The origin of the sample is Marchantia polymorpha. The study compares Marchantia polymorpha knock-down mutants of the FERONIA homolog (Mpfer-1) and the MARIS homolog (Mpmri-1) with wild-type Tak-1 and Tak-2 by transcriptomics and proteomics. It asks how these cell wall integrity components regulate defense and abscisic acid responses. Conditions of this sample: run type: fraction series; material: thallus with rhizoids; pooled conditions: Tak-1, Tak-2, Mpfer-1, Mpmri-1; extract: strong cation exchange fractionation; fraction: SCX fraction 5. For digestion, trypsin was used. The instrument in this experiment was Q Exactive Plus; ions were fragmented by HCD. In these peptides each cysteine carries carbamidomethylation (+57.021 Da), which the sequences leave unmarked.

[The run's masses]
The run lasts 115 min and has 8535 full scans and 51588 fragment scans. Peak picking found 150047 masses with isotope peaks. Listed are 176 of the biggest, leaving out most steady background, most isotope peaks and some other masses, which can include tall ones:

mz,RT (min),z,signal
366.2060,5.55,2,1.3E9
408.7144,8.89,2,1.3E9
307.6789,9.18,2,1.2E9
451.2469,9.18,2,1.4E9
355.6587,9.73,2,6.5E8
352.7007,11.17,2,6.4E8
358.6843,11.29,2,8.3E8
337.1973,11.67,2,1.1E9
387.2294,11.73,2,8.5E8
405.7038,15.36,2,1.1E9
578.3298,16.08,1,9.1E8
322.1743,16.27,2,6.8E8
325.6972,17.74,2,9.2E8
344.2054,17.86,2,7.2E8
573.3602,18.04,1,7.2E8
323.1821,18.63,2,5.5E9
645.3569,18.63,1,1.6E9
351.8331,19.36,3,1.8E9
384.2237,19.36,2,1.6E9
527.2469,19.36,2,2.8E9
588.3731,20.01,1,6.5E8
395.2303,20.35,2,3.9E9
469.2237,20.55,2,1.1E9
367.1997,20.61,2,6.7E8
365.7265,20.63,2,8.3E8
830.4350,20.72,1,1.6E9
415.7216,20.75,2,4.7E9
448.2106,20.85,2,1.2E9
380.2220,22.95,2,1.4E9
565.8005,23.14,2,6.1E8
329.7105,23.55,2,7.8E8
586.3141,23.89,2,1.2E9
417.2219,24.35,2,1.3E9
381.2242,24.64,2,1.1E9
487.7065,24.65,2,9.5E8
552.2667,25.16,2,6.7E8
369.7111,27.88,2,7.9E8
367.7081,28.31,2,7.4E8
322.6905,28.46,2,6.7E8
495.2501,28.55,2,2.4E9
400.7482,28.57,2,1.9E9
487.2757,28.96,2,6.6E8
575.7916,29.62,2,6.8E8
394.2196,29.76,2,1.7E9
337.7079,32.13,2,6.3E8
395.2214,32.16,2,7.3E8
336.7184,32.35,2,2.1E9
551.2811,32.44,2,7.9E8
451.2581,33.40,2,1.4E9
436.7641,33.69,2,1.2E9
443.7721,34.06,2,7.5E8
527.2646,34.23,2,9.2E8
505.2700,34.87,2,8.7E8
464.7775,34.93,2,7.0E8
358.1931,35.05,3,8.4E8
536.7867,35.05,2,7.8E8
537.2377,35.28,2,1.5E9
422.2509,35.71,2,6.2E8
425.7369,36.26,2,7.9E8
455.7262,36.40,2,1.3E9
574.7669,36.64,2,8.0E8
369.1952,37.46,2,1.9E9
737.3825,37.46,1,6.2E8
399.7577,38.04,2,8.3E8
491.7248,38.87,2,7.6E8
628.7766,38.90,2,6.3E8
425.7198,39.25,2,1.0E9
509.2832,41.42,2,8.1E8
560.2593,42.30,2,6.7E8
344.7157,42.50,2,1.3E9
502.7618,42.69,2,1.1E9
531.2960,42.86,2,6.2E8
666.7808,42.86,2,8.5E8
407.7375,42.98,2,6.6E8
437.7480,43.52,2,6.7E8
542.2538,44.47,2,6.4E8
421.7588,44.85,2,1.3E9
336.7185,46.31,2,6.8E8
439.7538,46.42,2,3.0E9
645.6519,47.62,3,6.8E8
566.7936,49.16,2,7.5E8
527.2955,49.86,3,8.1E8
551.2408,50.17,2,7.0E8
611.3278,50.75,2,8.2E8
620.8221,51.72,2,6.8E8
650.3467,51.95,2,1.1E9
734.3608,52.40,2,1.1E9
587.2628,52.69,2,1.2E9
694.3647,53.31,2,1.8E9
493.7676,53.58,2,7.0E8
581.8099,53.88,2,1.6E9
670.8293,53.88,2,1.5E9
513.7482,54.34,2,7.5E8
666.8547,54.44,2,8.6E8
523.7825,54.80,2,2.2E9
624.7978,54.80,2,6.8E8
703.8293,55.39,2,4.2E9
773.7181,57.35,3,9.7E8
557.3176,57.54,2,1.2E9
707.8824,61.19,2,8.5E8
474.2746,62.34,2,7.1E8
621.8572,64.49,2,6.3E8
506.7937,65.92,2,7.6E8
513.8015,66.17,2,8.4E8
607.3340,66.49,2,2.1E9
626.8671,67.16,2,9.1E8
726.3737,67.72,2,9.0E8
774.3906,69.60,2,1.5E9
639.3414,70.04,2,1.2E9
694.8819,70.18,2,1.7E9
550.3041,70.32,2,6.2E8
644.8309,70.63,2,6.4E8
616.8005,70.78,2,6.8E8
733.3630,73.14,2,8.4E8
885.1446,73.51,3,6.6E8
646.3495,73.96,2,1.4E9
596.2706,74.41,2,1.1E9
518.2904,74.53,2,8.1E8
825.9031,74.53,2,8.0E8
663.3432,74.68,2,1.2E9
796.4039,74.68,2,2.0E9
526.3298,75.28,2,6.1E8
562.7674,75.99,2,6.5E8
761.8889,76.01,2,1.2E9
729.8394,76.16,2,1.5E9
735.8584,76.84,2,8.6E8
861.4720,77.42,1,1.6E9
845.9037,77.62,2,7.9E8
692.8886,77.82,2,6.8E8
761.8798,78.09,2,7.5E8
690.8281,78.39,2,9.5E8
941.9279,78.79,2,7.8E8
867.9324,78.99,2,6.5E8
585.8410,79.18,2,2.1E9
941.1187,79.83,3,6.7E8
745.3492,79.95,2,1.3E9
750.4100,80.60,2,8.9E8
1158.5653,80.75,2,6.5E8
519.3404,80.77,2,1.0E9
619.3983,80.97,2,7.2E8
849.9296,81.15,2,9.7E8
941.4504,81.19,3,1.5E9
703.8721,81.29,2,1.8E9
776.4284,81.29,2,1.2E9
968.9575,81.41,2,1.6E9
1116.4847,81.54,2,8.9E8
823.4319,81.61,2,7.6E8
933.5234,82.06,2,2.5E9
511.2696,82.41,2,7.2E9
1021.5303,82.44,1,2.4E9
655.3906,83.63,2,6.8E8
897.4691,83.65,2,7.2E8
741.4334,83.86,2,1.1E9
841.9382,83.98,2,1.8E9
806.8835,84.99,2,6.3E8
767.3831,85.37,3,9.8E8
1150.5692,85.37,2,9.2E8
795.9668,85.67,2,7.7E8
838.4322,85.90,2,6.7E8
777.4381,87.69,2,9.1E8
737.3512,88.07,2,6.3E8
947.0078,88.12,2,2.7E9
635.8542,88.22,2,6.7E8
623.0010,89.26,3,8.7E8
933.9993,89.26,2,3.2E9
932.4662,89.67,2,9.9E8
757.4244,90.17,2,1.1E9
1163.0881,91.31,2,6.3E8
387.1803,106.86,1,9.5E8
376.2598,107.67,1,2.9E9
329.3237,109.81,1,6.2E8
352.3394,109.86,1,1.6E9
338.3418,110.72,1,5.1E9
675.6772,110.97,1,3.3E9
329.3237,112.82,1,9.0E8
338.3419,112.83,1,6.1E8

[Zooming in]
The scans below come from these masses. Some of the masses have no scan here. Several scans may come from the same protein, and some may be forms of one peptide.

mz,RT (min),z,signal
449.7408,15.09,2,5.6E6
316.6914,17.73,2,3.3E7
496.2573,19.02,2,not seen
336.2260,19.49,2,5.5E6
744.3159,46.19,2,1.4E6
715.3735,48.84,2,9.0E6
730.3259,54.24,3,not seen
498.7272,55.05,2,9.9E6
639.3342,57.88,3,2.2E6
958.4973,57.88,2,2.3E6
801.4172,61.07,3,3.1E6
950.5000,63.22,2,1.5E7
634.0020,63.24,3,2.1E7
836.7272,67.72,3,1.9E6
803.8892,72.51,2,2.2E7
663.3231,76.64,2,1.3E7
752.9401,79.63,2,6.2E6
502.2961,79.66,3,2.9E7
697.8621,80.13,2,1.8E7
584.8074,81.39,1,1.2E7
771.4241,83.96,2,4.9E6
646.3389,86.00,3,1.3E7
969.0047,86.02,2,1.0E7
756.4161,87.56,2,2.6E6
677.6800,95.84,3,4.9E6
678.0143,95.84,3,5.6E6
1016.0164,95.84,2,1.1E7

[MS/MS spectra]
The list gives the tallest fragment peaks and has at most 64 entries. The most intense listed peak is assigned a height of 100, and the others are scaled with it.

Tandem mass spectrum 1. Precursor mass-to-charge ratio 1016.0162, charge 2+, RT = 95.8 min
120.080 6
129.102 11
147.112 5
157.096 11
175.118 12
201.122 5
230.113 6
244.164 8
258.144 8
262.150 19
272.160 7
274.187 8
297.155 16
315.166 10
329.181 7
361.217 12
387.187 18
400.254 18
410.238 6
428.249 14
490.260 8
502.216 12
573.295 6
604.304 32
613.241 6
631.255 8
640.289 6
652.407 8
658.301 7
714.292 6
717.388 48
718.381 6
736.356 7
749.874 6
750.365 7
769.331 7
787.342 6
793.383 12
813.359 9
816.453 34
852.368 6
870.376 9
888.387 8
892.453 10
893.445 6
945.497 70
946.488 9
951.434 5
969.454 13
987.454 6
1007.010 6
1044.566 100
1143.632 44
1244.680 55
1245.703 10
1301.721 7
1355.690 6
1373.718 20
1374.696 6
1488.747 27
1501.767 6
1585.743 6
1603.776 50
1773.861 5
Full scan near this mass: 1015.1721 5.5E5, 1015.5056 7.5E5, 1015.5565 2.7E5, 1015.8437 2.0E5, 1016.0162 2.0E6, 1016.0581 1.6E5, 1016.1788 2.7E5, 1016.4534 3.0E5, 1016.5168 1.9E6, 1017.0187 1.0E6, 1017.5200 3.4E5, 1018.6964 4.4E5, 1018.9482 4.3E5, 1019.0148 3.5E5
Potential peptides:
  GVTGLDDETVVEVLNEVSR	very strong, 99%
Source protein: Armadillo-like repeats domain-containing protein (AXG93_2090s1120, A0A176WBC9)
Ions assigned:
175.118,y1
262.150,y2
361.217,y3
490.260,y4
604.304,y5
717.388,y6
816.453,y7
945.497,y8
1044.566,y9
1143.632,y10
1244.680,y11
1373.718,y12
1488.747,y13
1603.776,y14
157.096,b2
258.144,b3
315.166,b4
428.249,b5
658.301,b7
787.342,b8
888.387,b9
987.454,b10
793.383,y14-H2O^2
297.155,b4-H2O
410.238,b5-H2O
640.289,b7-H2O
769.331,b8-H2O
870.376,b9-H2O
969.454,b10-H2O
129.102,a2
400.254,a5
1007.010,precursor-H2O^2
201.122,internal-VT
272.160,internal-TGL
387.187,internal-TGLD

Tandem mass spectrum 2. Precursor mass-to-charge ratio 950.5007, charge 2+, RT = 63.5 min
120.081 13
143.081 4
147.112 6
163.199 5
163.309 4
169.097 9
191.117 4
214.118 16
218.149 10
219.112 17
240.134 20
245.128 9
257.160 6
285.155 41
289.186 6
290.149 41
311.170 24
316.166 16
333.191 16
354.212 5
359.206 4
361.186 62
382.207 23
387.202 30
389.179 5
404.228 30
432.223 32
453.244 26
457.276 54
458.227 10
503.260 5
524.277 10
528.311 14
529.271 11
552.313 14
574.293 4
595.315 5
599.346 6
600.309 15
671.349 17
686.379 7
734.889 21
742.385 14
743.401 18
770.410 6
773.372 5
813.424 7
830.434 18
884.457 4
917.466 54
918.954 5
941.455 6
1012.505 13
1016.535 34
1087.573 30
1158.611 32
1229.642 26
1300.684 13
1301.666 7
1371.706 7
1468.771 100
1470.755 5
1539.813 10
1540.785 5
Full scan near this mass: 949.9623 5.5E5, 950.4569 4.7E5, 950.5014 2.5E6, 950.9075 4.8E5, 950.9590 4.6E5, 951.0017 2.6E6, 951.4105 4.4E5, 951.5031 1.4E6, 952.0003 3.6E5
Potential peptides:
  FAAAAPAAAAAVSSGSAAPAAAK	very strong, 99%
Source protein: 60S acidic ribosomal protein P0 (AXG93_285s1150, A0A176VRF1)
Ions assigned:
147.112,y1
218.149,y2
289.186,y3
457.276,y5
528.311,y6
599.346,y7
686.379,y8
743.401,y9
830.434,y10
917.466,y11
1016.535,y12
1087.573,y13
1158.611,y14
1229.642,y15
1300.684,y16
1371.706,y17
1468.771,y18
734.889,y18^2
1539.813,y19
770.410,y19^2
219.112,b2
290.149,b3
361.186,b4
432.223,b5
529.271,b6
600.309,b7
671.349,b8
742.385,b9
813.424,b10
884.457,b11
1540.785,b19
191.117,a2
333.191,a4
404.228,a5
143.081,internal-AA
169.097,internal-AP
214.118,internal-AAA
240.134,internal-AAP
285.155,internal-AAAA
311.170,internal-AAAP
382.207,internal-PAAAA
453.244,internal-PAAAAA
120.081,F immonium

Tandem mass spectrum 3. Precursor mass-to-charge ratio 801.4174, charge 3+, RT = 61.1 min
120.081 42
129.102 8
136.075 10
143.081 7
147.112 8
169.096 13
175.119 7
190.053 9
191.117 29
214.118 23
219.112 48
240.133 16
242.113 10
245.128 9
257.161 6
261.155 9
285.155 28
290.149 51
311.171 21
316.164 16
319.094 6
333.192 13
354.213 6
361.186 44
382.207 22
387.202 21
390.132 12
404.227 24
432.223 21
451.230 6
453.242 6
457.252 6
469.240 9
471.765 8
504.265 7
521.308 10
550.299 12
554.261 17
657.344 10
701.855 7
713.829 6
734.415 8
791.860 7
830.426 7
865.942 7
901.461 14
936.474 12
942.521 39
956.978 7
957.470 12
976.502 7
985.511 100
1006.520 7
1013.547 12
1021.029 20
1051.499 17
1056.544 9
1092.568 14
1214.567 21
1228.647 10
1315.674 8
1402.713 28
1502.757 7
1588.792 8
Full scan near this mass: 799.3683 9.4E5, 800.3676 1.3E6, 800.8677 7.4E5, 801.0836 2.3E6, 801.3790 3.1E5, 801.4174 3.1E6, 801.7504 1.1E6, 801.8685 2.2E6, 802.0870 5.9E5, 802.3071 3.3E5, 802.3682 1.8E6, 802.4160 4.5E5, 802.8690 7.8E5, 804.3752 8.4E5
Potential peptides:
  FAAAAPAAAASVSSGSAAPAAAKVEEK via the M+1 peak	very strong, 99%
Source protein: a variant or close relative of 60S acidic ribosomal protein P0 (AXG93_285s1150, A0A176VRF1)
Ions assigned:
147.112,y1
504.265,y4
942.521,y9
471.765,y9^2
1013.547,y10
1228.647,y13
1315.674,y14
1402.713,y15
701.855,y15^2
830.426,y18^2
865.942,y19^2
901.461,y20^2
985.511,y22^2
1021.029,y23^2
1056.544,y24^2
219.112,b2
290.149,b3
361.186,b4
432.223,b5
129.102,y1-H2O
976.502,y22-H2O^2
191.117,a2
333.192,a4
404.227,a5
143.081,internal-AA
169.096,internal-AP
214.118,internal-AAA
240.133,internal-AAP
285.155,internal-AAAA
311.171,internal-AAAP
382.207,internal-PAAAA
469.240,internal-PAAAAS
120.081,F immonium

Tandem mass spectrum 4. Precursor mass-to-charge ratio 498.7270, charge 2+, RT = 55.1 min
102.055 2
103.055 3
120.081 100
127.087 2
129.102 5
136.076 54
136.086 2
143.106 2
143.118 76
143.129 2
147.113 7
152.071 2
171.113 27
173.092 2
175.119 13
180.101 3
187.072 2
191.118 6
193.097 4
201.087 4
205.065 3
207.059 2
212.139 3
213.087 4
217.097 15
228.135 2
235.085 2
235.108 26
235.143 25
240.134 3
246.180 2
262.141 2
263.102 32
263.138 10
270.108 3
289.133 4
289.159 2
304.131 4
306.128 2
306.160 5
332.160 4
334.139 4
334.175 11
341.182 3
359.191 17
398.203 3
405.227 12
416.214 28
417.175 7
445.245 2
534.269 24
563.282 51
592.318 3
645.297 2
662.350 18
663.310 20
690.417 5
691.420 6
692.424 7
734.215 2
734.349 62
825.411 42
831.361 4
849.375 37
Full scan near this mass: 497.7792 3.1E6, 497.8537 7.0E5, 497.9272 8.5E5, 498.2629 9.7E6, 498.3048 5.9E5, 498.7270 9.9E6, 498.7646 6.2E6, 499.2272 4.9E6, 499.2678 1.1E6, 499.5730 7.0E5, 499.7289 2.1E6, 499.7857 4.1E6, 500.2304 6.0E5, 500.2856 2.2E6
Potential peptides:
  FDAEEVMR	very strong, 99%
Source protein: Armadillo-like repeats domain-containing protein (AXG93_2090s1120, A0A176WBC9)
Ions assigned:
175.119,y1
306.160,y2
405.227,y3
534.269,y4
663.310,y5
332.160,y5^2
734.349,y6
849.375,y7
263.102,b2
334.139,b3
289.133,y2-NH3
645.297,y5-H2O
831.361,y7-H2O
235.108,a2
173.092,internal-AE-CO
187.072,internal-DA
201.087,internal-AE
102.055,E immonium
120.081,F immonium
Likely also present: AVYVFGPDK (2+), giving y1 147.113, b2 171.113, y2 262.141, b3 334.175, y3 359.191, y4 416.214, y5 563.282, y6 662.350, y7 825.411

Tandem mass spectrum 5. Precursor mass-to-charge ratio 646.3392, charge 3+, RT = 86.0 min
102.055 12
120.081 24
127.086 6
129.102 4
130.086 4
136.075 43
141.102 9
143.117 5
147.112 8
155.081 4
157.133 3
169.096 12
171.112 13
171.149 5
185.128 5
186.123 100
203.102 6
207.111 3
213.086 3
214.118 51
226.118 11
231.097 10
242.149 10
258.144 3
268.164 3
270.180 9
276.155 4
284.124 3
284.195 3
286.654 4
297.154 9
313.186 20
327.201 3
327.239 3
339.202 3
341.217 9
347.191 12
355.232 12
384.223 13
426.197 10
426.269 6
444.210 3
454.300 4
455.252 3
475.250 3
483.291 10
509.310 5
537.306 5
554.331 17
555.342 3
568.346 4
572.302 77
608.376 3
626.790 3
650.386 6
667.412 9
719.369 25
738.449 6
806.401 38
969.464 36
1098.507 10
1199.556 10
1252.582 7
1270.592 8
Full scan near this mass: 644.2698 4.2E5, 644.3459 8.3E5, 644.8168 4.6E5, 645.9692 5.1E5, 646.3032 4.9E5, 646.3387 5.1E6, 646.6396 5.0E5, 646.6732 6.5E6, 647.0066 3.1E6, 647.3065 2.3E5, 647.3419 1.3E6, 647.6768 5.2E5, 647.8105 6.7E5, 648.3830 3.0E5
Potential peptides:
  NVVAVALATEYSFPQAEK	very strong, 99%
Source protein: 60S acidic ribosomal protein P0 (AXG93_285s1150, A0A176VRF1)
Ions assigned:
147.112,y1
276.155,y2
347.191,y3
475.250,y4
572.302,y5
286.654,y5^2
719.369,y6
806.401,y7
969.464,y8
1098.507,y9
1199.556,y10
1270.592,y11
214.118,b2
313.186,b3
384.223,b4
483.291,b5
554.331,b6
667.412,b7
738.449,b8
129.102,y1-H2O
130.086,y1-NH3
258.144,y2-H2O
1252.582,y11-H2O
626.790,y11-H2O^2
537.306,b6-NH3
650.386,b7-NH3
186.123,a2
143.117,internal-VA-CO
157.133,internal-AL-CO
171.112,internal-VA
185.128,internal-AL
203.102,internal-TE-CO
213.086,internal-TE-H2O
226.118,internal-PQ
231.097,internal-TE
242.149,internal-AVA
270.180,internal-VVA
284.195,internal-VAL
297.154,internal-PQA
341.217,internal-VAVA
355.232,internal-AVAL
426.197,internal-PQAE
102.055,E immonium
120.081,F immonium
136.075,Y immonium

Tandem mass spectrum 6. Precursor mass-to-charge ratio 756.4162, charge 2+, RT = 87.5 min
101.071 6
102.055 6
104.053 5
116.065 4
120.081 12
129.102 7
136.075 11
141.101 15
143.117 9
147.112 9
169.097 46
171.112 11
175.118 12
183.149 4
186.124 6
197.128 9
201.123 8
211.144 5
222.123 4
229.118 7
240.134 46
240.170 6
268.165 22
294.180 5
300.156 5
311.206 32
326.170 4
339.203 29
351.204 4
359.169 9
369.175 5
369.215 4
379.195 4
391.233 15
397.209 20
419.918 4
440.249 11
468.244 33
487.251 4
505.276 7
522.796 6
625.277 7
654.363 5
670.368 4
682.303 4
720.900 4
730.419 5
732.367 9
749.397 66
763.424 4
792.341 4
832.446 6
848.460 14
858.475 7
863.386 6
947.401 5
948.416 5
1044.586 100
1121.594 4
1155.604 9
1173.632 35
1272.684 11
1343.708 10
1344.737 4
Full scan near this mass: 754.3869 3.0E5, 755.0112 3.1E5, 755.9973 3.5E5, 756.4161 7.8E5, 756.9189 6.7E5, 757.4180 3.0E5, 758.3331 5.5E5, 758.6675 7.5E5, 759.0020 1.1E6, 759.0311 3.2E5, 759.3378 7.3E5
Potential peptides:
  APAVEPVVPFNPFK	very strong, 99%
Source protein: EF-hand domain-containing protein (AXG93_702s1310, A0A176W928)
Ions assigned:
147.112,y1
294.180,y2
391.233,y3
505.276,y4
749.397,y6
848.460,y7
1044.586,y9
522.796,y9^2
1173.632,y10
1272.684,y11
720.900,y13^2
169.097,b2
240.134,b3
339.203,b4
468.244,b5
1121.594,b11
129.102,y1-H2O
732.367,y6-NH3
222.123,b3-H2O
141.101,a2
311.206,a4
440.249,a5
143.117,internal-AV-CO
171.112,internal-AV
197.128,internal-PV
201.123,internal-VE-CO
229.118,internal-VE
268.165,internal-PAV
300.156,internal-AVE
326.170,internal-VEP
359.169,internal-PFN
397.209,internal-PAVE
654.363,internal-PVVPFN
102.055,E immonium
120.081,F immonium

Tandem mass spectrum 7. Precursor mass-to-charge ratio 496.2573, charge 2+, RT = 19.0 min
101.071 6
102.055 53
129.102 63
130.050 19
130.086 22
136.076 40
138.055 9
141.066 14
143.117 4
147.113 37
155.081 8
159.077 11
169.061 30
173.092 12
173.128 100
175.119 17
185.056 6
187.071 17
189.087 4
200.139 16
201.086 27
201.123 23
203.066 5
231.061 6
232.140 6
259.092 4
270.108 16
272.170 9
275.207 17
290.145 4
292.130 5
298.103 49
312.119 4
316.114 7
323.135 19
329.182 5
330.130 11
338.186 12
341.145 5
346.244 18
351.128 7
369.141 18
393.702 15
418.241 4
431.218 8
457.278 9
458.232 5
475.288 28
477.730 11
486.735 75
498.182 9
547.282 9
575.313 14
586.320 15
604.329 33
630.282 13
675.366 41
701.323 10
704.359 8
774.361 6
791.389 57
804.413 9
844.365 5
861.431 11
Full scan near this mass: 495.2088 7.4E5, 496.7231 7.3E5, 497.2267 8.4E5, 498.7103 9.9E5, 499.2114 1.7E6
Potential peptides:
  SLSESNNLK	very strong, 98%
Source protein: DNA-directed RNA polymerase subunit (AXG93_3833s1200, A0A176VLP6)
Ions assigned:
147.113,y1
575.313,y5
704.359,y6
791.389,y7
201.123,b2
129.102,y1-H2O
130.086,y1-NH3
774.361,y7-NH3
173.128,a2
102.055,E immonium

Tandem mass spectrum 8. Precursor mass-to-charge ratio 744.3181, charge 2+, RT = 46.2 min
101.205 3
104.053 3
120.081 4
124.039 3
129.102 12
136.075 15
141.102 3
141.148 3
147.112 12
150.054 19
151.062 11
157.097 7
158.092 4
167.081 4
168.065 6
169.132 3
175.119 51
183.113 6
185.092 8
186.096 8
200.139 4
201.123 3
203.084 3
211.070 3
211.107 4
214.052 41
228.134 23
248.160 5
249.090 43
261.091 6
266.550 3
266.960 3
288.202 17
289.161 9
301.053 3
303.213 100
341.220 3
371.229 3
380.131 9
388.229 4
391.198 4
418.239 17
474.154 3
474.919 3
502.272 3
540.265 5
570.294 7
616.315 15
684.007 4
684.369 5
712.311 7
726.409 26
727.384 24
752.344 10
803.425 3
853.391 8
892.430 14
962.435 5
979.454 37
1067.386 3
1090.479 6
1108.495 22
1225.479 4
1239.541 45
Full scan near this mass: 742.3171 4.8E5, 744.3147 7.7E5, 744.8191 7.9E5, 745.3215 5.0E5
Potential peptides:
  TM[Oxidation]MESFENNVNR	very strong, 99%
Source protein: DNA-directed RNA polymerase subunit (AXG93_3833s1200, A0A176VLP6)
Ions assigned:
175.119,y1
289.161,y2
388.229,y3
502.272,y4
616.315,y5
892.430,y7
979.454,y8
1108.495,y9
1239.541,y10
249.090,b2
380.131,b3
158.092,y1-NH3
962.435,y8-NH3
1090.479,y9-H2O
185.092,b2-CH4SO
712.311,precursor-CH4SO^2
104.053,M immonium
120.081,F immonium

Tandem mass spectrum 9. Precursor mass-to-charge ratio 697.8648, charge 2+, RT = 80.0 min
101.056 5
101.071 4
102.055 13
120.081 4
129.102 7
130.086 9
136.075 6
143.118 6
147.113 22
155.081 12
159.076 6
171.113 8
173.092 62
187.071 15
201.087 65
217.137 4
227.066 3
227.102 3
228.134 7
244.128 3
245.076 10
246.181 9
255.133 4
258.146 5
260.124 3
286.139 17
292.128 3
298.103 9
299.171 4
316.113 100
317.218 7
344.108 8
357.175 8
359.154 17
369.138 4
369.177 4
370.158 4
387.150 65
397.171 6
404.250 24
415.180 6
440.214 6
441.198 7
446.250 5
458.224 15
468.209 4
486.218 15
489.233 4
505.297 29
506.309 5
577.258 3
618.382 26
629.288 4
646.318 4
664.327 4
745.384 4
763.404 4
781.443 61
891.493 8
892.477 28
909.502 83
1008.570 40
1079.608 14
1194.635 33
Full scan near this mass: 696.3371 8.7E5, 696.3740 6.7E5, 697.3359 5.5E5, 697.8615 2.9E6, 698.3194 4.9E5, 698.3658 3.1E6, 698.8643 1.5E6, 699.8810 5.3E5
Potential peptides:
  AEDAVQYLTSAVK	very strong, 99%
Source protein: Armadillo-like repeats domain-containing protein (AXG93_2090s1120, A0A176WBC9)
Ions assigned:
147.113,y1
246.181,y2
317.218,y3
404.250,y4
505.297,y5
618.382,y6
781.443,y7
909.502,y8
1008.570,y9
1079.608,y10
1194.635,y11
201.087,b2
316.113,b3
387.150,b4
486.218,b5
129.102,y1-H2O
130.086,y1-NH3
891.493,y8-H2O
892.477,y8-NH3
446.250,y8-H2O^2
298.103,b3-H2O
369.138,b4-H2O
468.209,b5-H2O
173.092,a2
359.154,a4
458.224,a5
143.118,internal-AV-CO
159.076,internal-SA
171.113,internal-AV
187.071,internal-DA
227.066,internal-ED-H2O
228.134,internal-VQ
245.076,internal-ED
258.146,internal-SAV
260.124,internal-TSA
286.139,internal-DAV
292.128,internal-QY
299.171,internal-AVQ
415.180,internal-EDAV
101.071,Q immonium
102.055,E immonium
136.075,Y immonium

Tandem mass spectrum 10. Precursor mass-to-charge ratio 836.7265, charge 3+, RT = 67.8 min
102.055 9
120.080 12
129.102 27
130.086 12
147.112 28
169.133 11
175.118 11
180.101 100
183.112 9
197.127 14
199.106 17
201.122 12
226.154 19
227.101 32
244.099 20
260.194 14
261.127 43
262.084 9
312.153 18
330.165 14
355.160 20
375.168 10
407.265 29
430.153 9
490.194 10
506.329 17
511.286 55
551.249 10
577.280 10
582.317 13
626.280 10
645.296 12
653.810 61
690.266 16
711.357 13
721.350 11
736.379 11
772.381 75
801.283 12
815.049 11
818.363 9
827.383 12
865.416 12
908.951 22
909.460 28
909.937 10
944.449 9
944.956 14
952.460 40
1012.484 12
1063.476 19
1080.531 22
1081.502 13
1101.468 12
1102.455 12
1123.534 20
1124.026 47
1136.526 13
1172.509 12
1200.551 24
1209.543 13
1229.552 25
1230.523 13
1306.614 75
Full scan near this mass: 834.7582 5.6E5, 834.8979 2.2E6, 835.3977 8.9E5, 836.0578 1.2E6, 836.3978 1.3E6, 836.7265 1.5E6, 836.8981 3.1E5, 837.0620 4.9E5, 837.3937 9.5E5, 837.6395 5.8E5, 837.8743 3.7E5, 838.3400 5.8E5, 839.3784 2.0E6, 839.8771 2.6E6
Potential peptides:
  IM[Oxidation]NDEAPKGEVPEQSEDDVFLK via the M+2 peak	very strong, 99%
Source protein: DNA-directed RNA polymerase subunit (AXG93_3833s1200, A0A176VLP6)
Ions assigned:
147.112,y1
260.194,y2
407.265,y3
506.329,y4
736.379,y6
865.416,y7
952.460,y8
1080.531,y9
1209.543,y10
1306.614,y11
653.810,y11^2
908.951,y16^2
1123.534,y20^2
261.127,b2
375.168,b3
490.194,b4
690.266,b6
1101.468,b10
551.249,b10^2
1200.551,b11
129.102,y1-H2O
130.086,y1-NH3
1063.476,y9-NH3
645.296,y11-NH3^2
197.127,b2-CH4SO
626.280,b6-CH4SO
199.106,internal-PE-CO
226.154,internal-PK
227.101,internal-PE
262.084,internal-M[Oxidation]N
355.160,internal-PEQ
430.153,internal-NDEA
511.286,internal-PKGEV
102.055,E immonium
120.080,F immonium
909.460,y16^2 isotope
1124.026,y20^2 isotope

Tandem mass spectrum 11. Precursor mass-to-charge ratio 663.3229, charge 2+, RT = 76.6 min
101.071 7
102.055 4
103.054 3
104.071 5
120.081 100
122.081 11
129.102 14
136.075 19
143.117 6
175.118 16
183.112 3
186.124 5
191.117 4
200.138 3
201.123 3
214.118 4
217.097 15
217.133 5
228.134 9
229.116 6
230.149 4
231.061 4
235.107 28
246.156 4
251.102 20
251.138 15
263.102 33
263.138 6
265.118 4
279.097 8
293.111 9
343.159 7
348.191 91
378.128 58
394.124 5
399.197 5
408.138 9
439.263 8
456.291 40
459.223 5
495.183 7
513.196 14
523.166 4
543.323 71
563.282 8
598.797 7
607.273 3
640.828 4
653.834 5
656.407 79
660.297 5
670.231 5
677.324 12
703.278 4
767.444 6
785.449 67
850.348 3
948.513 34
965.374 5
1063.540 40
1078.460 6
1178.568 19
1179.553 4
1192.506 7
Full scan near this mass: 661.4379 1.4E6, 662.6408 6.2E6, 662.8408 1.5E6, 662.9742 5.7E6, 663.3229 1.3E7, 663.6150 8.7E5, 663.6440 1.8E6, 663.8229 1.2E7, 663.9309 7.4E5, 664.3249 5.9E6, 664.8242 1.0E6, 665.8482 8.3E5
Potential peptides:
  FDDYELSPLAR	very strong, 99%
Source protein: MPN domain-containing protein (Mp_1g22620, A0AAF6AT66)
Ions assigned:
175.118,y1
246.156,y2
456.291,y4
543.323,y5
656.407,y6
785.449,y7
948.513,y8
1063.540,y9
1178.568,y10
263.102,b2
378.128,b3
670.231,b5
439.263,y4-NH3
767.444,y7-H2O
235.107,a2
183.112,internal-LS-H2O
201.123,internal-LS
231.061,internal-DD
251.102,internal-DY-CO
265.118,internal-YE-CO
279.097,internal-DY
293.111,internal-YE
394.124,internal-DDY
408.138,internal-DYE
523.166,internal-DDYE
102.055,E immonium
120.081,F immonium
136.075,Y immonium

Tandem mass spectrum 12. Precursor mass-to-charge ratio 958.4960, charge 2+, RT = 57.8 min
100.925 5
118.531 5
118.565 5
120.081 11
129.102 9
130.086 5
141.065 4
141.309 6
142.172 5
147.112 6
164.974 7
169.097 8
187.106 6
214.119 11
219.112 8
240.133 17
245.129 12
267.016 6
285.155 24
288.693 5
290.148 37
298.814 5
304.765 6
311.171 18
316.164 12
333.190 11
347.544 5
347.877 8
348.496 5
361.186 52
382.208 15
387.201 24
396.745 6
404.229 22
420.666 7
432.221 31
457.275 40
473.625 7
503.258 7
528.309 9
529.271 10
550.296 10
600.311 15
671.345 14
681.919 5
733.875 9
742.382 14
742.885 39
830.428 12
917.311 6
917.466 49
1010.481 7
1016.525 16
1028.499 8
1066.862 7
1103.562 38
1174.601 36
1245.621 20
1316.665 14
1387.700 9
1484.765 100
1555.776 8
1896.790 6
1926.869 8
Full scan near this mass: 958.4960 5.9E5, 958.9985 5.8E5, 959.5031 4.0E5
Potential peptides:
  FAAAAPAAAASVSSGSAAPAAAK	very strong, 99%
Source protein: a variant or close relative of 60S acidic ribosomal protein P0 (AXG93_285s1150, A0A176VRF1)
Ions assigned:
147.112,y1
457.275,y5
528.309,y6
830.428,y10
917.466,y11
1016.525,y12
1103.562,y13
1174.601,y14
1245.621,y15
1316.665,y16
1387.700,y17
1484.765,y18
742.885,y18^2
1555.776,y19
219.112,b2
290.148,b3
361.186,b4
432.221,b5
529.271,b6
600.311,b7
671.345,b8
742.382,b9
129.102,y1-H2O
130.086,y1-NH3
733.875,y18-H2O^2
333.190,a4
404.229,a5
169.097,internal-AP
187.106,internal-SV
214.119,internal-AAA
240.133,internal-AAP
285.155,internal-AAAA
311.171,internal-AAAP
382.208,internal-PAAAA
120.081,F immonium

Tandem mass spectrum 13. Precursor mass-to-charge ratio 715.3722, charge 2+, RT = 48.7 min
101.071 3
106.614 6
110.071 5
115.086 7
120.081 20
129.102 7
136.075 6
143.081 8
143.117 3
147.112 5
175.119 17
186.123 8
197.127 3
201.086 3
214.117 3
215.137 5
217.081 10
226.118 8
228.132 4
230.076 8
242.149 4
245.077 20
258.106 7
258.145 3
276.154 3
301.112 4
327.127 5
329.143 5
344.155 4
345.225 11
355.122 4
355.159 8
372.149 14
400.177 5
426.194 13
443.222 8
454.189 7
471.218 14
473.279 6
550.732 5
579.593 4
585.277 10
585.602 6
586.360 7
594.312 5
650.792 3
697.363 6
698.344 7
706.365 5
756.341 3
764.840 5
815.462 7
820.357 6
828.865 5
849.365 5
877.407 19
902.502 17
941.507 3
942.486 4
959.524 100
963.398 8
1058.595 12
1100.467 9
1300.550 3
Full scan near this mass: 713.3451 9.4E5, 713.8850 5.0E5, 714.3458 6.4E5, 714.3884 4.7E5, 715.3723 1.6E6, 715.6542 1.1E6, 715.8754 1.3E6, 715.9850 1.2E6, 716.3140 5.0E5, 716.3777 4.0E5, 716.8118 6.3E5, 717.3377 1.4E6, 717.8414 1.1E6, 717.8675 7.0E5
Potential peptides:
  AADNVGSTQLQGIR	very strong, 99%
Source protein: 60S acidic ribosomal protein P0 (AXG93_285s1150, A0A176VRF1)
Ions assigned:
175.119,y1
345.225,y3
473.279,y4
586.360,y5
815.462,y7
902.502,y8
959.524,y9
1058.595,y10
143.081,b2
258.106,b3
372.149,b4
471.218,b5
941.507,y9-H2O
942.486,y9-NH3
355.122,b4-NH3
454.189,b5-NH3
115.086,a2
344.155,a4
443.222,a5
706.365,precursor-H2O^2
186.123,internal-NV-CO
214.117,internal-NV
230.076,internal-DN
242.149,internal-QL
301.112,internal-ADN
329.143,internal-DNV
101.071,Q immonium

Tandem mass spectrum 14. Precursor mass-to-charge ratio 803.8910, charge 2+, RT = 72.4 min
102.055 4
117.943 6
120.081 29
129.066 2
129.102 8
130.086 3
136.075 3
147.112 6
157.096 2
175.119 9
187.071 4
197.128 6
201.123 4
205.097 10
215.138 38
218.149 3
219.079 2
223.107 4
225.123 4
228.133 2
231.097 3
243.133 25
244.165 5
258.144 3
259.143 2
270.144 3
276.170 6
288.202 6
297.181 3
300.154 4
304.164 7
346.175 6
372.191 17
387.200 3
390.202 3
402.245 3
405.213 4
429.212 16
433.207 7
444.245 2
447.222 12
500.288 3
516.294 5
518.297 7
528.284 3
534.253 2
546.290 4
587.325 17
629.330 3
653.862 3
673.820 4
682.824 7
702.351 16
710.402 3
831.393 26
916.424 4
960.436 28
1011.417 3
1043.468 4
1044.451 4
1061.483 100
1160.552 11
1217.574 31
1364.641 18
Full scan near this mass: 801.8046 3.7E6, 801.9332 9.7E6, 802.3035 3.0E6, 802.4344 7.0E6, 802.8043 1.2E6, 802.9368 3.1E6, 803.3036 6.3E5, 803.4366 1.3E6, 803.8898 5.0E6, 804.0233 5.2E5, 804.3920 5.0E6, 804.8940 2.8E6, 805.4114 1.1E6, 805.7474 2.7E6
Potential peptides:
  EIFGVTEEDANNIR	very strong, 99%
Source protein: Armadillo-like repeats domain-containing protein (AXG93_2090s1120, A0A176WBC9)
Ions assigned:
175.119,y1
288.202,y2
402.245,y3
587.325,y5
702.351,y6
831.393,y7
960.436,y8
1061.483,y9
1160.552,y10
1217.574,y11
1364.641,y12
682.824,y12^2
243.133,b2
390.202,b3
447.222,b4
546.290,b5
1043.468,y9-H2O
1044.451,y9-NH3
673.820,y12-H2O^2
225.123,b2-H2O
372.191,b3-H2O
429.212,b4-H2O
528.284,b5-H2O
629.330,b6-H2O
102.055,a1
215.138,a2
518.297,a5
129.102,internal-GV-CO
157.096,internal-GV
187.071,internal-DA
201.123,internal-VT
205.097,internal-FG
228.133,internal-NI
231.097,internal-TE
258.144,internal-GVT
304.164,internal-FGV
405.213,internal-FGVT
120.081,F immonium

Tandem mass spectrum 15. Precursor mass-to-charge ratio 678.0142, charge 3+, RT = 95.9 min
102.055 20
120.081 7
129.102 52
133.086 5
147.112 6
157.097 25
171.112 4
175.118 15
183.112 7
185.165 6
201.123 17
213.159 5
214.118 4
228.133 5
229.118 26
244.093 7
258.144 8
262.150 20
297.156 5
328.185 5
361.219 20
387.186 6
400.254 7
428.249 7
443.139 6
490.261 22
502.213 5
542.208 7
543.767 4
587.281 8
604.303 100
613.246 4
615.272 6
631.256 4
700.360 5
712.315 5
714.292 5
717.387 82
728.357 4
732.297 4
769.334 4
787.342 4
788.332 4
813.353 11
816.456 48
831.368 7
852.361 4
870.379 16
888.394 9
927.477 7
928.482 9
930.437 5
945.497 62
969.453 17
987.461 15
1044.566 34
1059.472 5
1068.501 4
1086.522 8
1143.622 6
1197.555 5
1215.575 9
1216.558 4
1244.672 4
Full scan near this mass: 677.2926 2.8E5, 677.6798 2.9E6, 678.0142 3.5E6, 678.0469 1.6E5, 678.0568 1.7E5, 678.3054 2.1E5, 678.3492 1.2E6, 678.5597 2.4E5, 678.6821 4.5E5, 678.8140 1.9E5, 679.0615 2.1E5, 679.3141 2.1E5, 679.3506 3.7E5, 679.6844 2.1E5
Potential peptides:
  GVTGLDDETVVEVLNEVSR via the M+1 peak	very strong, 99%
Source protein: Armadillo-like repeats domain-containing protein (AXG93_2090s1120, A0A176WBC9)
Ions assigned:
175.118,y1
262.150,y2
361.219,y3
490.261,y4
604.303,y5
717.387,y6
816.456,y7
945.497,y8
1044.566,y9
1244.672,y11
157.097,b2
258.144,b3
428.249,b5
787.342,b8
888.394,b9
987.461,b10
1086.522,b11
1215.575,b12
587.281,y5-NH3
700.360,y6-NH3
297.156,b4-H2O
769.334,b8-H2O
870.379,b9-H2O
969.453,b10-H2O
1197.555,b12-H2O
129.102,a2
400.254,a5
171.112,internal-GL
183.112,internal-VT-H2O
185.165,internal-VL-CO
201.123,internal-VT
213.159,internal-VL
228.133,internal-LN
229.118,internal-LD
244.093,internal-NE
328.185,internal-VVE
387.186,internal-TGLD
102.055,E immonium

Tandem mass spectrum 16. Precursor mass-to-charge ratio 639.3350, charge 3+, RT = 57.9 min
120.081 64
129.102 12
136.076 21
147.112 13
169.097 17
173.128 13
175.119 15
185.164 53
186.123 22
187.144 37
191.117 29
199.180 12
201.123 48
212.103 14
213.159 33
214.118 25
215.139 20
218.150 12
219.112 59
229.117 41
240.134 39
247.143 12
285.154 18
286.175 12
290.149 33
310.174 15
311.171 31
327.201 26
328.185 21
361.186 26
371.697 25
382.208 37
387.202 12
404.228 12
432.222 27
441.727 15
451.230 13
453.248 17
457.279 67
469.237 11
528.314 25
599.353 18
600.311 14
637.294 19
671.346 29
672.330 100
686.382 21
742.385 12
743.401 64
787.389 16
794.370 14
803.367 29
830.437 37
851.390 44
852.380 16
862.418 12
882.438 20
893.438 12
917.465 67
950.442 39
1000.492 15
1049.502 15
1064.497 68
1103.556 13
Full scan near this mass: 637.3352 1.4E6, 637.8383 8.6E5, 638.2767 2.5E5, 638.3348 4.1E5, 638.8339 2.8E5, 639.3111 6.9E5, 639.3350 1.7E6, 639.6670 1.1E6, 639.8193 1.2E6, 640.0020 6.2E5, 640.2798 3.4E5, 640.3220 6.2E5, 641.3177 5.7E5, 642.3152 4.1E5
Same neutral mass as scan 12, at another charge and at about the same time. The peaks in common include that scan's b8, b9, y1, y5, y6, y10, y11 and y13.
Potential peptides:
  FAAAAPAAAASVSSGSAAPAAAK	very strong, 99%
Source protein: a variant or close relative of 60S acidic ribosomal protein P0 (AXG93_285s1150, A0A176VRF1)
Ions assigned:
147.112,y1
218.150,y2
457.279,y5
528.314,y6
599.353,y7
686.382,y8
743.401,y9
830.437,y10
917.465,y11
1103.556,y13
219.112,b2
290.149,b3
361.186,b4
432.222,b5
600.311,b7
671.346,b8
742.385,b9
129.102,y1-H2O
201.123,y2-NH3
882.438,b11-H2O
191.117,a2
404.228,a5
214.118,internal-AAA
240.134,internal-AAP
285.154,internal-AAAA
311.171,internal-AAAP
382.208,internal-PAAAA
469.237,internal-PAAAAS
120.081,F immonium

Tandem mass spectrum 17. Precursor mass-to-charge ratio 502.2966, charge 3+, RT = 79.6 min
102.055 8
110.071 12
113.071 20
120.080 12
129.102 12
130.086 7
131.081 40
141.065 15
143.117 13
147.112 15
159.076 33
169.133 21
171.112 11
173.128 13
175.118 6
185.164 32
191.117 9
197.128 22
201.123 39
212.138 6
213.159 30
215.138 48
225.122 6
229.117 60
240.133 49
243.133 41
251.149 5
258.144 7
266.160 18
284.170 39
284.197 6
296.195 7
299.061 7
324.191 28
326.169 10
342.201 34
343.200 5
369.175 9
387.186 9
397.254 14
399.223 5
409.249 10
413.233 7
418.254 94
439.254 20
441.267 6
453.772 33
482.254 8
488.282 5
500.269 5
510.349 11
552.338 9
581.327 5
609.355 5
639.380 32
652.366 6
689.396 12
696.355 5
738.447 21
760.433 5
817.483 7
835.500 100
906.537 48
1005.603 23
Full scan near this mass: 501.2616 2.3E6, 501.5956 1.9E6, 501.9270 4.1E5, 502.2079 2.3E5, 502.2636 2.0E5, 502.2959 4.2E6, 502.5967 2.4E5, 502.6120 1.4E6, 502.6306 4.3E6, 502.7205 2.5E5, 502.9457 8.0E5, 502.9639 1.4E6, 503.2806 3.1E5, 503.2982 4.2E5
Potential peptides:
  GTVEIVAPVELIHK	very strong, 99%
Source protein: 60S acidic ribosomal protein P0 (AXG93_285s1150, A0A176VRF1)
Ions assigned:
147.112,y1
284.170,y2
397.254,y3
639.380,y5
738.447,y6
835.500,y7
418.254,y7^2
906.537,y8
453.772,y8^2
1005.603,y9
159.076,b2
258.144,b3
387.186,b4
500.269,b5
129.102,y1-H2O
130.086,y1-NH3
266.160,y2-H2O
817.483,y7-H2O
409.249,y7-H2O^2
141.065,b2-H2O
240.133,b3-H2O
369.175,b4-H2O
482.254,b5-H2O
581.327,b6-H2O
652.366,b7-H2O
131.081,a2
143.117,internal-VA-CO
169.133,internal-PV-CO
171.112,internal-VA
173.128,internal-TV-CO
185.164,internal-IV-CO
197.128,internal-PV
201.123,internal-TV
213.159,internal-IV
215.138,internal-EI-CO
225.122,internal-EI-H2O
229.117,internal-VE
243.133,internal-EI
251.149,internal-IH
284.197,internal-IVA
324.191,internal-VEI-H2O
326.169,internal-PVE
342.201,internal-VEI
439.254,internal-PVEL
441.267,internal-VEIV
552.338,internal-PVELI
689.396,internal-PVELIH
102.055,E immonium
110.071,H immonium

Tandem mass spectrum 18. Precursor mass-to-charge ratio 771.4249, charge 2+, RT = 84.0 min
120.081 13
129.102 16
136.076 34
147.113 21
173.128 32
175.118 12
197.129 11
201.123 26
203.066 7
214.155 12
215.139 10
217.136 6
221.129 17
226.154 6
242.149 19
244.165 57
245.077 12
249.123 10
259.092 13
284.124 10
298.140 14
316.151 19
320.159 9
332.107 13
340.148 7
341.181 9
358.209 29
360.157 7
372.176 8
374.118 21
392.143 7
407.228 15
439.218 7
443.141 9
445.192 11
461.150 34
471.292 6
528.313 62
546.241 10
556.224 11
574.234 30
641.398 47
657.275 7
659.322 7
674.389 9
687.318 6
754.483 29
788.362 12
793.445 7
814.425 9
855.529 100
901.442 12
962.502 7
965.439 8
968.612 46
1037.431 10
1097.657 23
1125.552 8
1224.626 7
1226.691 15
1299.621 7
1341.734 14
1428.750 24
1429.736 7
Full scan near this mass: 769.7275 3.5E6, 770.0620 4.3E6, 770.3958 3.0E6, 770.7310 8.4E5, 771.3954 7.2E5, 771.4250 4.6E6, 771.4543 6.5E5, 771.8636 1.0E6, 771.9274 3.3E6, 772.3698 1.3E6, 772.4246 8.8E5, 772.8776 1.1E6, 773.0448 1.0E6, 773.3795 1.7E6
Potential peptides:
  ISDEEITLLGLNPK	very strong, 99%
Source protein: DNA-directed RNA polymerase subunit (AXG93_3833s1200, A0A176VLP6)
Ions assigned:
147.113,y1
244.165,y2
358.209,y3
471.292,y4
528.313,y5
641.398,y6
754.483,y7
855.529,y8
968.612,y9
1097.657,y10
1226.691,y11
1341.734,y12
1428.750,y13
201.123,b2
316.151,b3
445.192,b4
574.234,b5
687.318,b6
788.362,b7
901.442,b8
129.102,y1-H2O
226.154,y2-H2O
341.181,y3-NH3
298.140,b3-H2O
556.224,b5-H2O
173.128,a2
546.241,a5
659.322,a6
197.129,internal-IT-H2O
203.066,internal-SD
215.139,internal-IT
245.077,internal-DE
259.092,internal-EE
332.107,internal-SDE
372.176,internal-EEI
374.118,internal-DEE
461.150,internal-SDEE

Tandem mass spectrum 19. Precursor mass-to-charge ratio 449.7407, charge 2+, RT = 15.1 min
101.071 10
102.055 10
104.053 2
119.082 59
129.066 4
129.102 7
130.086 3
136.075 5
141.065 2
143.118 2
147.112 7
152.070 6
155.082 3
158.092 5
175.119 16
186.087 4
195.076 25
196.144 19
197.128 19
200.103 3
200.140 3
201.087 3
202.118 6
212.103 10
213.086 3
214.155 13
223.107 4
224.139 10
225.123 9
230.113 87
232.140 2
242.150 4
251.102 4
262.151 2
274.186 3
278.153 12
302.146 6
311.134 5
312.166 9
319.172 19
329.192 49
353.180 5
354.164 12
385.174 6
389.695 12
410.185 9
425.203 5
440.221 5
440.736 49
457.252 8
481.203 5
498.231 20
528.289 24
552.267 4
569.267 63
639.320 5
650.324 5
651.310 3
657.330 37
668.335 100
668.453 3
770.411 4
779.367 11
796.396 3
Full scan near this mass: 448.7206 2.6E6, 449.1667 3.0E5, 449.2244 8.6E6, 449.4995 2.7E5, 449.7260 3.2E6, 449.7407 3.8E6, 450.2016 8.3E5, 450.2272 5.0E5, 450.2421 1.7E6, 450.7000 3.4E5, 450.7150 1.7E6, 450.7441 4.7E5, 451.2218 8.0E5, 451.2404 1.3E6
Potential peptides:
  QLEAQPGR	very strong, 99%
Source protein: DNA-directed RNA polymerase subunit (AXG93_3833s1200, A0A176VLP6)
Ions assigned:
175.119,y1
232.140,y2
329.192,y3
457.252,y4
528.289,y5
657.330,y6
770.411,y7
242.150,b2
158.092,y1-NH3
312.166,y3-NH3
440.221,y4-NH3
639.320,y6-H2O
224.139,b2-H2O
225.123,b2-NH3
353.180,b3-H2O
354.164,b3-NH3
425.203,b4-NH3
101.071,a1
214.155,a2
440.736,precursor-H2O^2
102.055,E immonium

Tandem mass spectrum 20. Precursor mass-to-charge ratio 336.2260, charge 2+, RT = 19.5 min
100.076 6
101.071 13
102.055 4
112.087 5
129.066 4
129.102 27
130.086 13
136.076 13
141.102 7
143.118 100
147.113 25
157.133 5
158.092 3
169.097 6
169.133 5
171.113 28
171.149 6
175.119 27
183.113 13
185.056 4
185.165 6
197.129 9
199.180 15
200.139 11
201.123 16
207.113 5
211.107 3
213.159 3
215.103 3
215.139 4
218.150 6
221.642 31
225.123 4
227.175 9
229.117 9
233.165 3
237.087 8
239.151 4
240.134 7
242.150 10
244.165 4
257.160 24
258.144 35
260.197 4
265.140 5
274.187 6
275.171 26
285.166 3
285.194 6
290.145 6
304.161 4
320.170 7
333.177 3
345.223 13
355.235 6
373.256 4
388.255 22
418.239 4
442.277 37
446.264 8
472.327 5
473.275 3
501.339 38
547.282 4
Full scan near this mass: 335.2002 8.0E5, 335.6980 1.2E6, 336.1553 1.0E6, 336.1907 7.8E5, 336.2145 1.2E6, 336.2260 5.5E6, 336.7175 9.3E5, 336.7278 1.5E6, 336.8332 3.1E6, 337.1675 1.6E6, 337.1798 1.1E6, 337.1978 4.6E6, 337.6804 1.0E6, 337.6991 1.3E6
Potential peptides:
  VALIGAK	moderate, 80%
  other	very weak, 20%
Source protein: EF-hand domain-containing protein (AXG93_702s1310, A0A176W928), if the peptide is right
Ions assigned:
147.113,y1
218.150,y2
275.171,y3
388.255,y4
501.339,y5
171.113,b2
129.102,y1-H2O
130.086,y1-NH3
200.139,y2-H2O
201.123,y2-NH3
257.160,y3-H2O
258.144,y3-NH3
143.118,a2
101.071,internal-GA-CO
129.066,internal-GA
199.180,internal-LI-CO
227.175,internal-LI
242.150,internal-IGA
355.235,internal-ALIG

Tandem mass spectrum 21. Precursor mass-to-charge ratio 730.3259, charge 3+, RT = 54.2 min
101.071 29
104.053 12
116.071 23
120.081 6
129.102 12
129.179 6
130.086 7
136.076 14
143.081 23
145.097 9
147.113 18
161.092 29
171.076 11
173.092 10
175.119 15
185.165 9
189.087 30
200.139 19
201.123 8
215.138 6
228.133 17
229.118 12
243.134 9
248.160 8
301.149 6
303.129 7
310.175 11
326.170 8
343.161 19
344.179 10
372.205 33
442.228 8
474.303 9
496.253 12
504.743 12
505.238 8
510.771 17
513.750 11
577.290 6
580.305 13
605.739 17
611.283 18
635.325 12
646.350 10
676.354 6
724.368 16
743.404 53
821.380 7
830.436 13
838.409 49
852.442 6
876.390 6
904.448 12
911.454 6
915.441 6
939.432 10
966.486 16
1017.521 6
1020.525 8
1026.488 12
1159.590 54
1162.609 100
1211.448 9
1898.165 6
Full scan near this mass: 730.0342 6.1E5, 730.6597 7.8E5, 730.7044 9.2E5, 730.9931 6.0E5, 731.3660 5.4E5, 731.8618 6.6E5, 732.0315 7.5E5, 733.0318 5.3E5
Potential peptides:
  QSFGHPDGETGDMSPGDTVVR	strong, 90%
Source protein: DNA-directed RNA polymerase subunit (AXG93_3833s1200, A0A176VLP6)
Ions assigned:
175.119,y1
474.303,y4
646.350,y6
743.404,y7
372.205,y7^2
830.436,y8
876.390,y17-H2O^2
605.739,b12-H2O^2
101.071,a1
104.053,M immonium
120.081,F immonium

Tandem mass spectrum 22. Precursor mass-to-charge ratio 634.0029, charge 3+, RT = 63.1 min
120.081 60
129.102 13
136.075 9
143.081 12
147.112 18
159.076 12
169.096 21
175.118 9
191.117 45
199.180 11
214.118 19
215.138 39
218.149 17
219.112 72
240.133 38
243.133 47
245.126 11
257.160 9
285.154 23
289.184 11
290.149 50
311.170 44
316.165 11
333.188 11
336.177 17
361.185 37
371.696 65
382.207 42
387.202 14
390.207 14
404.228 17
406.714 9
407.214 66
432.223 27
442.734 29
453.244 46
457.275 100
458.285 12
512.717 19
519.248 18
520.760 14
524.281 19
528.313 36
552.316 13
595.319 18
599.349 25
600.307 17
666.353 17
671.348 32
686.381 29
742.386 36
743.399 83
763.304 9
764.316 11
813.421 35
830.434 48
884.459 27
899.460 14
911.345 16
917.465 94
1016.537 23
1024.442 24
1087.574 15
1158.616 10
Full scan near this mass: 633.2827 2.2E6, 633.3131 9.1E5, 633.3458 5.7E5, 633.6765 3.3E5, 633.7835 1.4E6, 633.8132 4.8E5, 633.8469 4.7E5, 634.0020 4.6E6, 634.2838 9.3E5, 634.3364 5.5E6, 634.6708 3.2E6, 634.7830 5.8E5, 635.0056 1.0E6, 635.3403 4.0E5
Same neutral mass as scan 2, in a different charge state and at about the same time. Recurring here: scan 2's y7, y8, y9, y10, y11, y12, y13 and y14.
Potential peptides:
  FAAAAPAAAAAVSSGSAAPAAAK	very strong, 99%
Source protein: 60S acidic ribosomal protein P0 (AXG93_285s1150, A0A176VRF1)
Ions assigned:
147.112,y1
218.149,y2
289.184,y3
457.275,y5
528.313,y6
599.349,y7
686.381,y8
743.399,y9
830.434,y10
917.465,y11
1016.537,y12
1087.574,y13
1158.616,y14
219.112,b2
290.149,b3
361.185,b4
432.223,b5
600.307,b7
671.348,b8
742.386,b9
813.421,b10
884.459,b11
129.102,y1-H2O
406.714,y10-H2O^2
899.460,y11-H2O
191.117,a2
333.188,a4
404.228,a5
143.081,internal-AA
159.076,internal-SA
169.096,internal-AP
214.118,internal-AAA
240.133,internal-AAP
285.154,internal-AAAA
311.170,internal-AAAP
382.207,internal-PAAAA
453.244,internal-PAAAAA
120.081,F immonium

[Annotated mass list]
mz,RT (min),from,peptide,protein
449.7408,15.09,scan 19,QLEAQPGR,DNA-directed RNA polymerase subunit (A0A176VLP6)
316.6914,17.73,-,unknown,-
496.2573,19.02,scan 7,SLSESNNLK,DNA-directed RNA polymerase subunit (A0A176VLP6)
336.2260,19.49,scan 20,VALIGAK (uncertain),"EF-hand domain-containing protein (A0A176W928), if the peptide is right"
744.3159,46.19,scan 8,TM[Oxidation]MESFENNVNR,DNA-directed RNA polymerase subunit (A0A176VLP6)
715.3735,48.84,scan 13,AADNVGSTQLQGIR,60S acidic ribosomal protein P0 (A0A176VRF1)
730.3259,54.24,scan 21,QSFGHPDGETGDMSPGDTVVR,DNA-directed RNA polymerase subunit (A0A176VLP6)
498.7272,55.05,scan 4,FDAEEVMR,Armadillo-like repeats domain-containing protein (A0A176WBC9)
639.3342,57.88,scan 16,FAAAAPAAAASVSSGSAAPAAAK,a variant or close relative of 60S acidic ribosomal protein P0 (A0A176VRF1)
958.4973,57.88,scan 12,FAAAAPAAAASVSSGSAAPAAAK,a variant or close relative of 60S acidic ribosomal protein P0 (A0A176VRF1)
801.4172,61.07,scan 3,FAAAAPAAAASVSSGSAAPAAAKVEEK via the M+1 peak,a variant or close relative of 60S acidic ribosomal protein P0 (A0A176VRF1)
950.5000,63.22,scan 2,FAAAAPAAAAAVSSGSAAPAAAK,60S acidic ribosomal protein P0 (A0A176VRF1)
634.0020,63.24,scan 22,FAAAAPAAAAAVSSGSAAPAAAK,60S acidic ribosomal protein P0 (A0A176VRF1)
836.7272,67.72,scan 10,IM[Oxidation]NDEAPKGEVPEQSEDDVFLK via the M+2 peak,DNA-directed RNA polymerase subunit (A0A176VLP6)
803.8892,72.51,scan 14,EIFGVTEEDANNIR,Armadillo-like repeats domain-containing protein (A0A176WBC9)
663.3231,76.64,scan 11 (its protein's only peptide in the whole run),FDDYELSPLAR,MPN domain-containing protein (A0AAF6AT66) (rests on one peptide)
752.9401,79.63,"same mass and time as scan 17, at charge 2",GTVEIVAPVELIHK,60S acidic ribosomal protein P0 (A0A176VRF1)
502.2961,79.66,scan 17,GTVEIVAPVELIHK,60S acidic ribosomal protein P0 (A0A176VRF1)
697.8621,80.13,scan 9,AEDAVQYLTSAVK,Armadillo-like repeats domain-containing protein (A0A176WBC9)
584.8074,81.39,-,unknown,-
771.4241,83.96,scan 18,ISDEEITLLGLNPK,DNA-directed RNA polymerase subunit (A0A176VLP6)
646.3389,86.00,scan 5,NVVAVALATEYSFPQAEK,60S acidic ribosomal protein P0 (A0A176VRF1)
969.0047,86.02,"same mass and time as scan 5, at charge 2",NVVAVALATEYSFPQAEK,60S acidic ribosomal protein P0 (A0A176VRF1)
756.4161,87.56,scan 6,APAVEPVVPFNPFK,EF-hand domain-containing protein (A0A176W928)
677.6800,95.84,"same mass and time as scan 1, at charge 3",GVTGLDDETVVEVLNEVSR,Armadillo-like repeats domain-containing protein (A0A176WBC9)
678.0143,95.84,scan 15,GVTGLDDETVVEVLNEVSR via the M+1 peak,Armadillo-like repeats domain-containing protein (A0A176WBC9)
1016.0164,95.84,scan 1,GVTGLDDETVVEVLNEVSR,Armadillo-like repeats domain-containing protein (A0A176WBC9)

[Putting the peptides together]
- Scans 1, 4, 9, 14 and 15: 4 peptides of Armadillo-like repeats domain-containing protein (AXG93_2090s1120, A0A176WBC9). These scans cover residues 122-134, 218-225, 250-268 and 324-337 of its 369 residues.
- Scans 2, 3, 5, 12, 13, 16, 17 and 22: 6 peptides of 60S acidic ribosomal protein P0 (AXG93_285s1150, A0A176VRF1) or of its close relatives.
- Scans 7, 8, 10, 18, 19 and 21: 6 peptides of DNA-directed RNA polymerase subunit (AXG93_3833s1200, A0A176VLP6). These scans cover residues 259-272, 639-659, 754-773, 789-797 and 1294-1315 of its 1838 residues.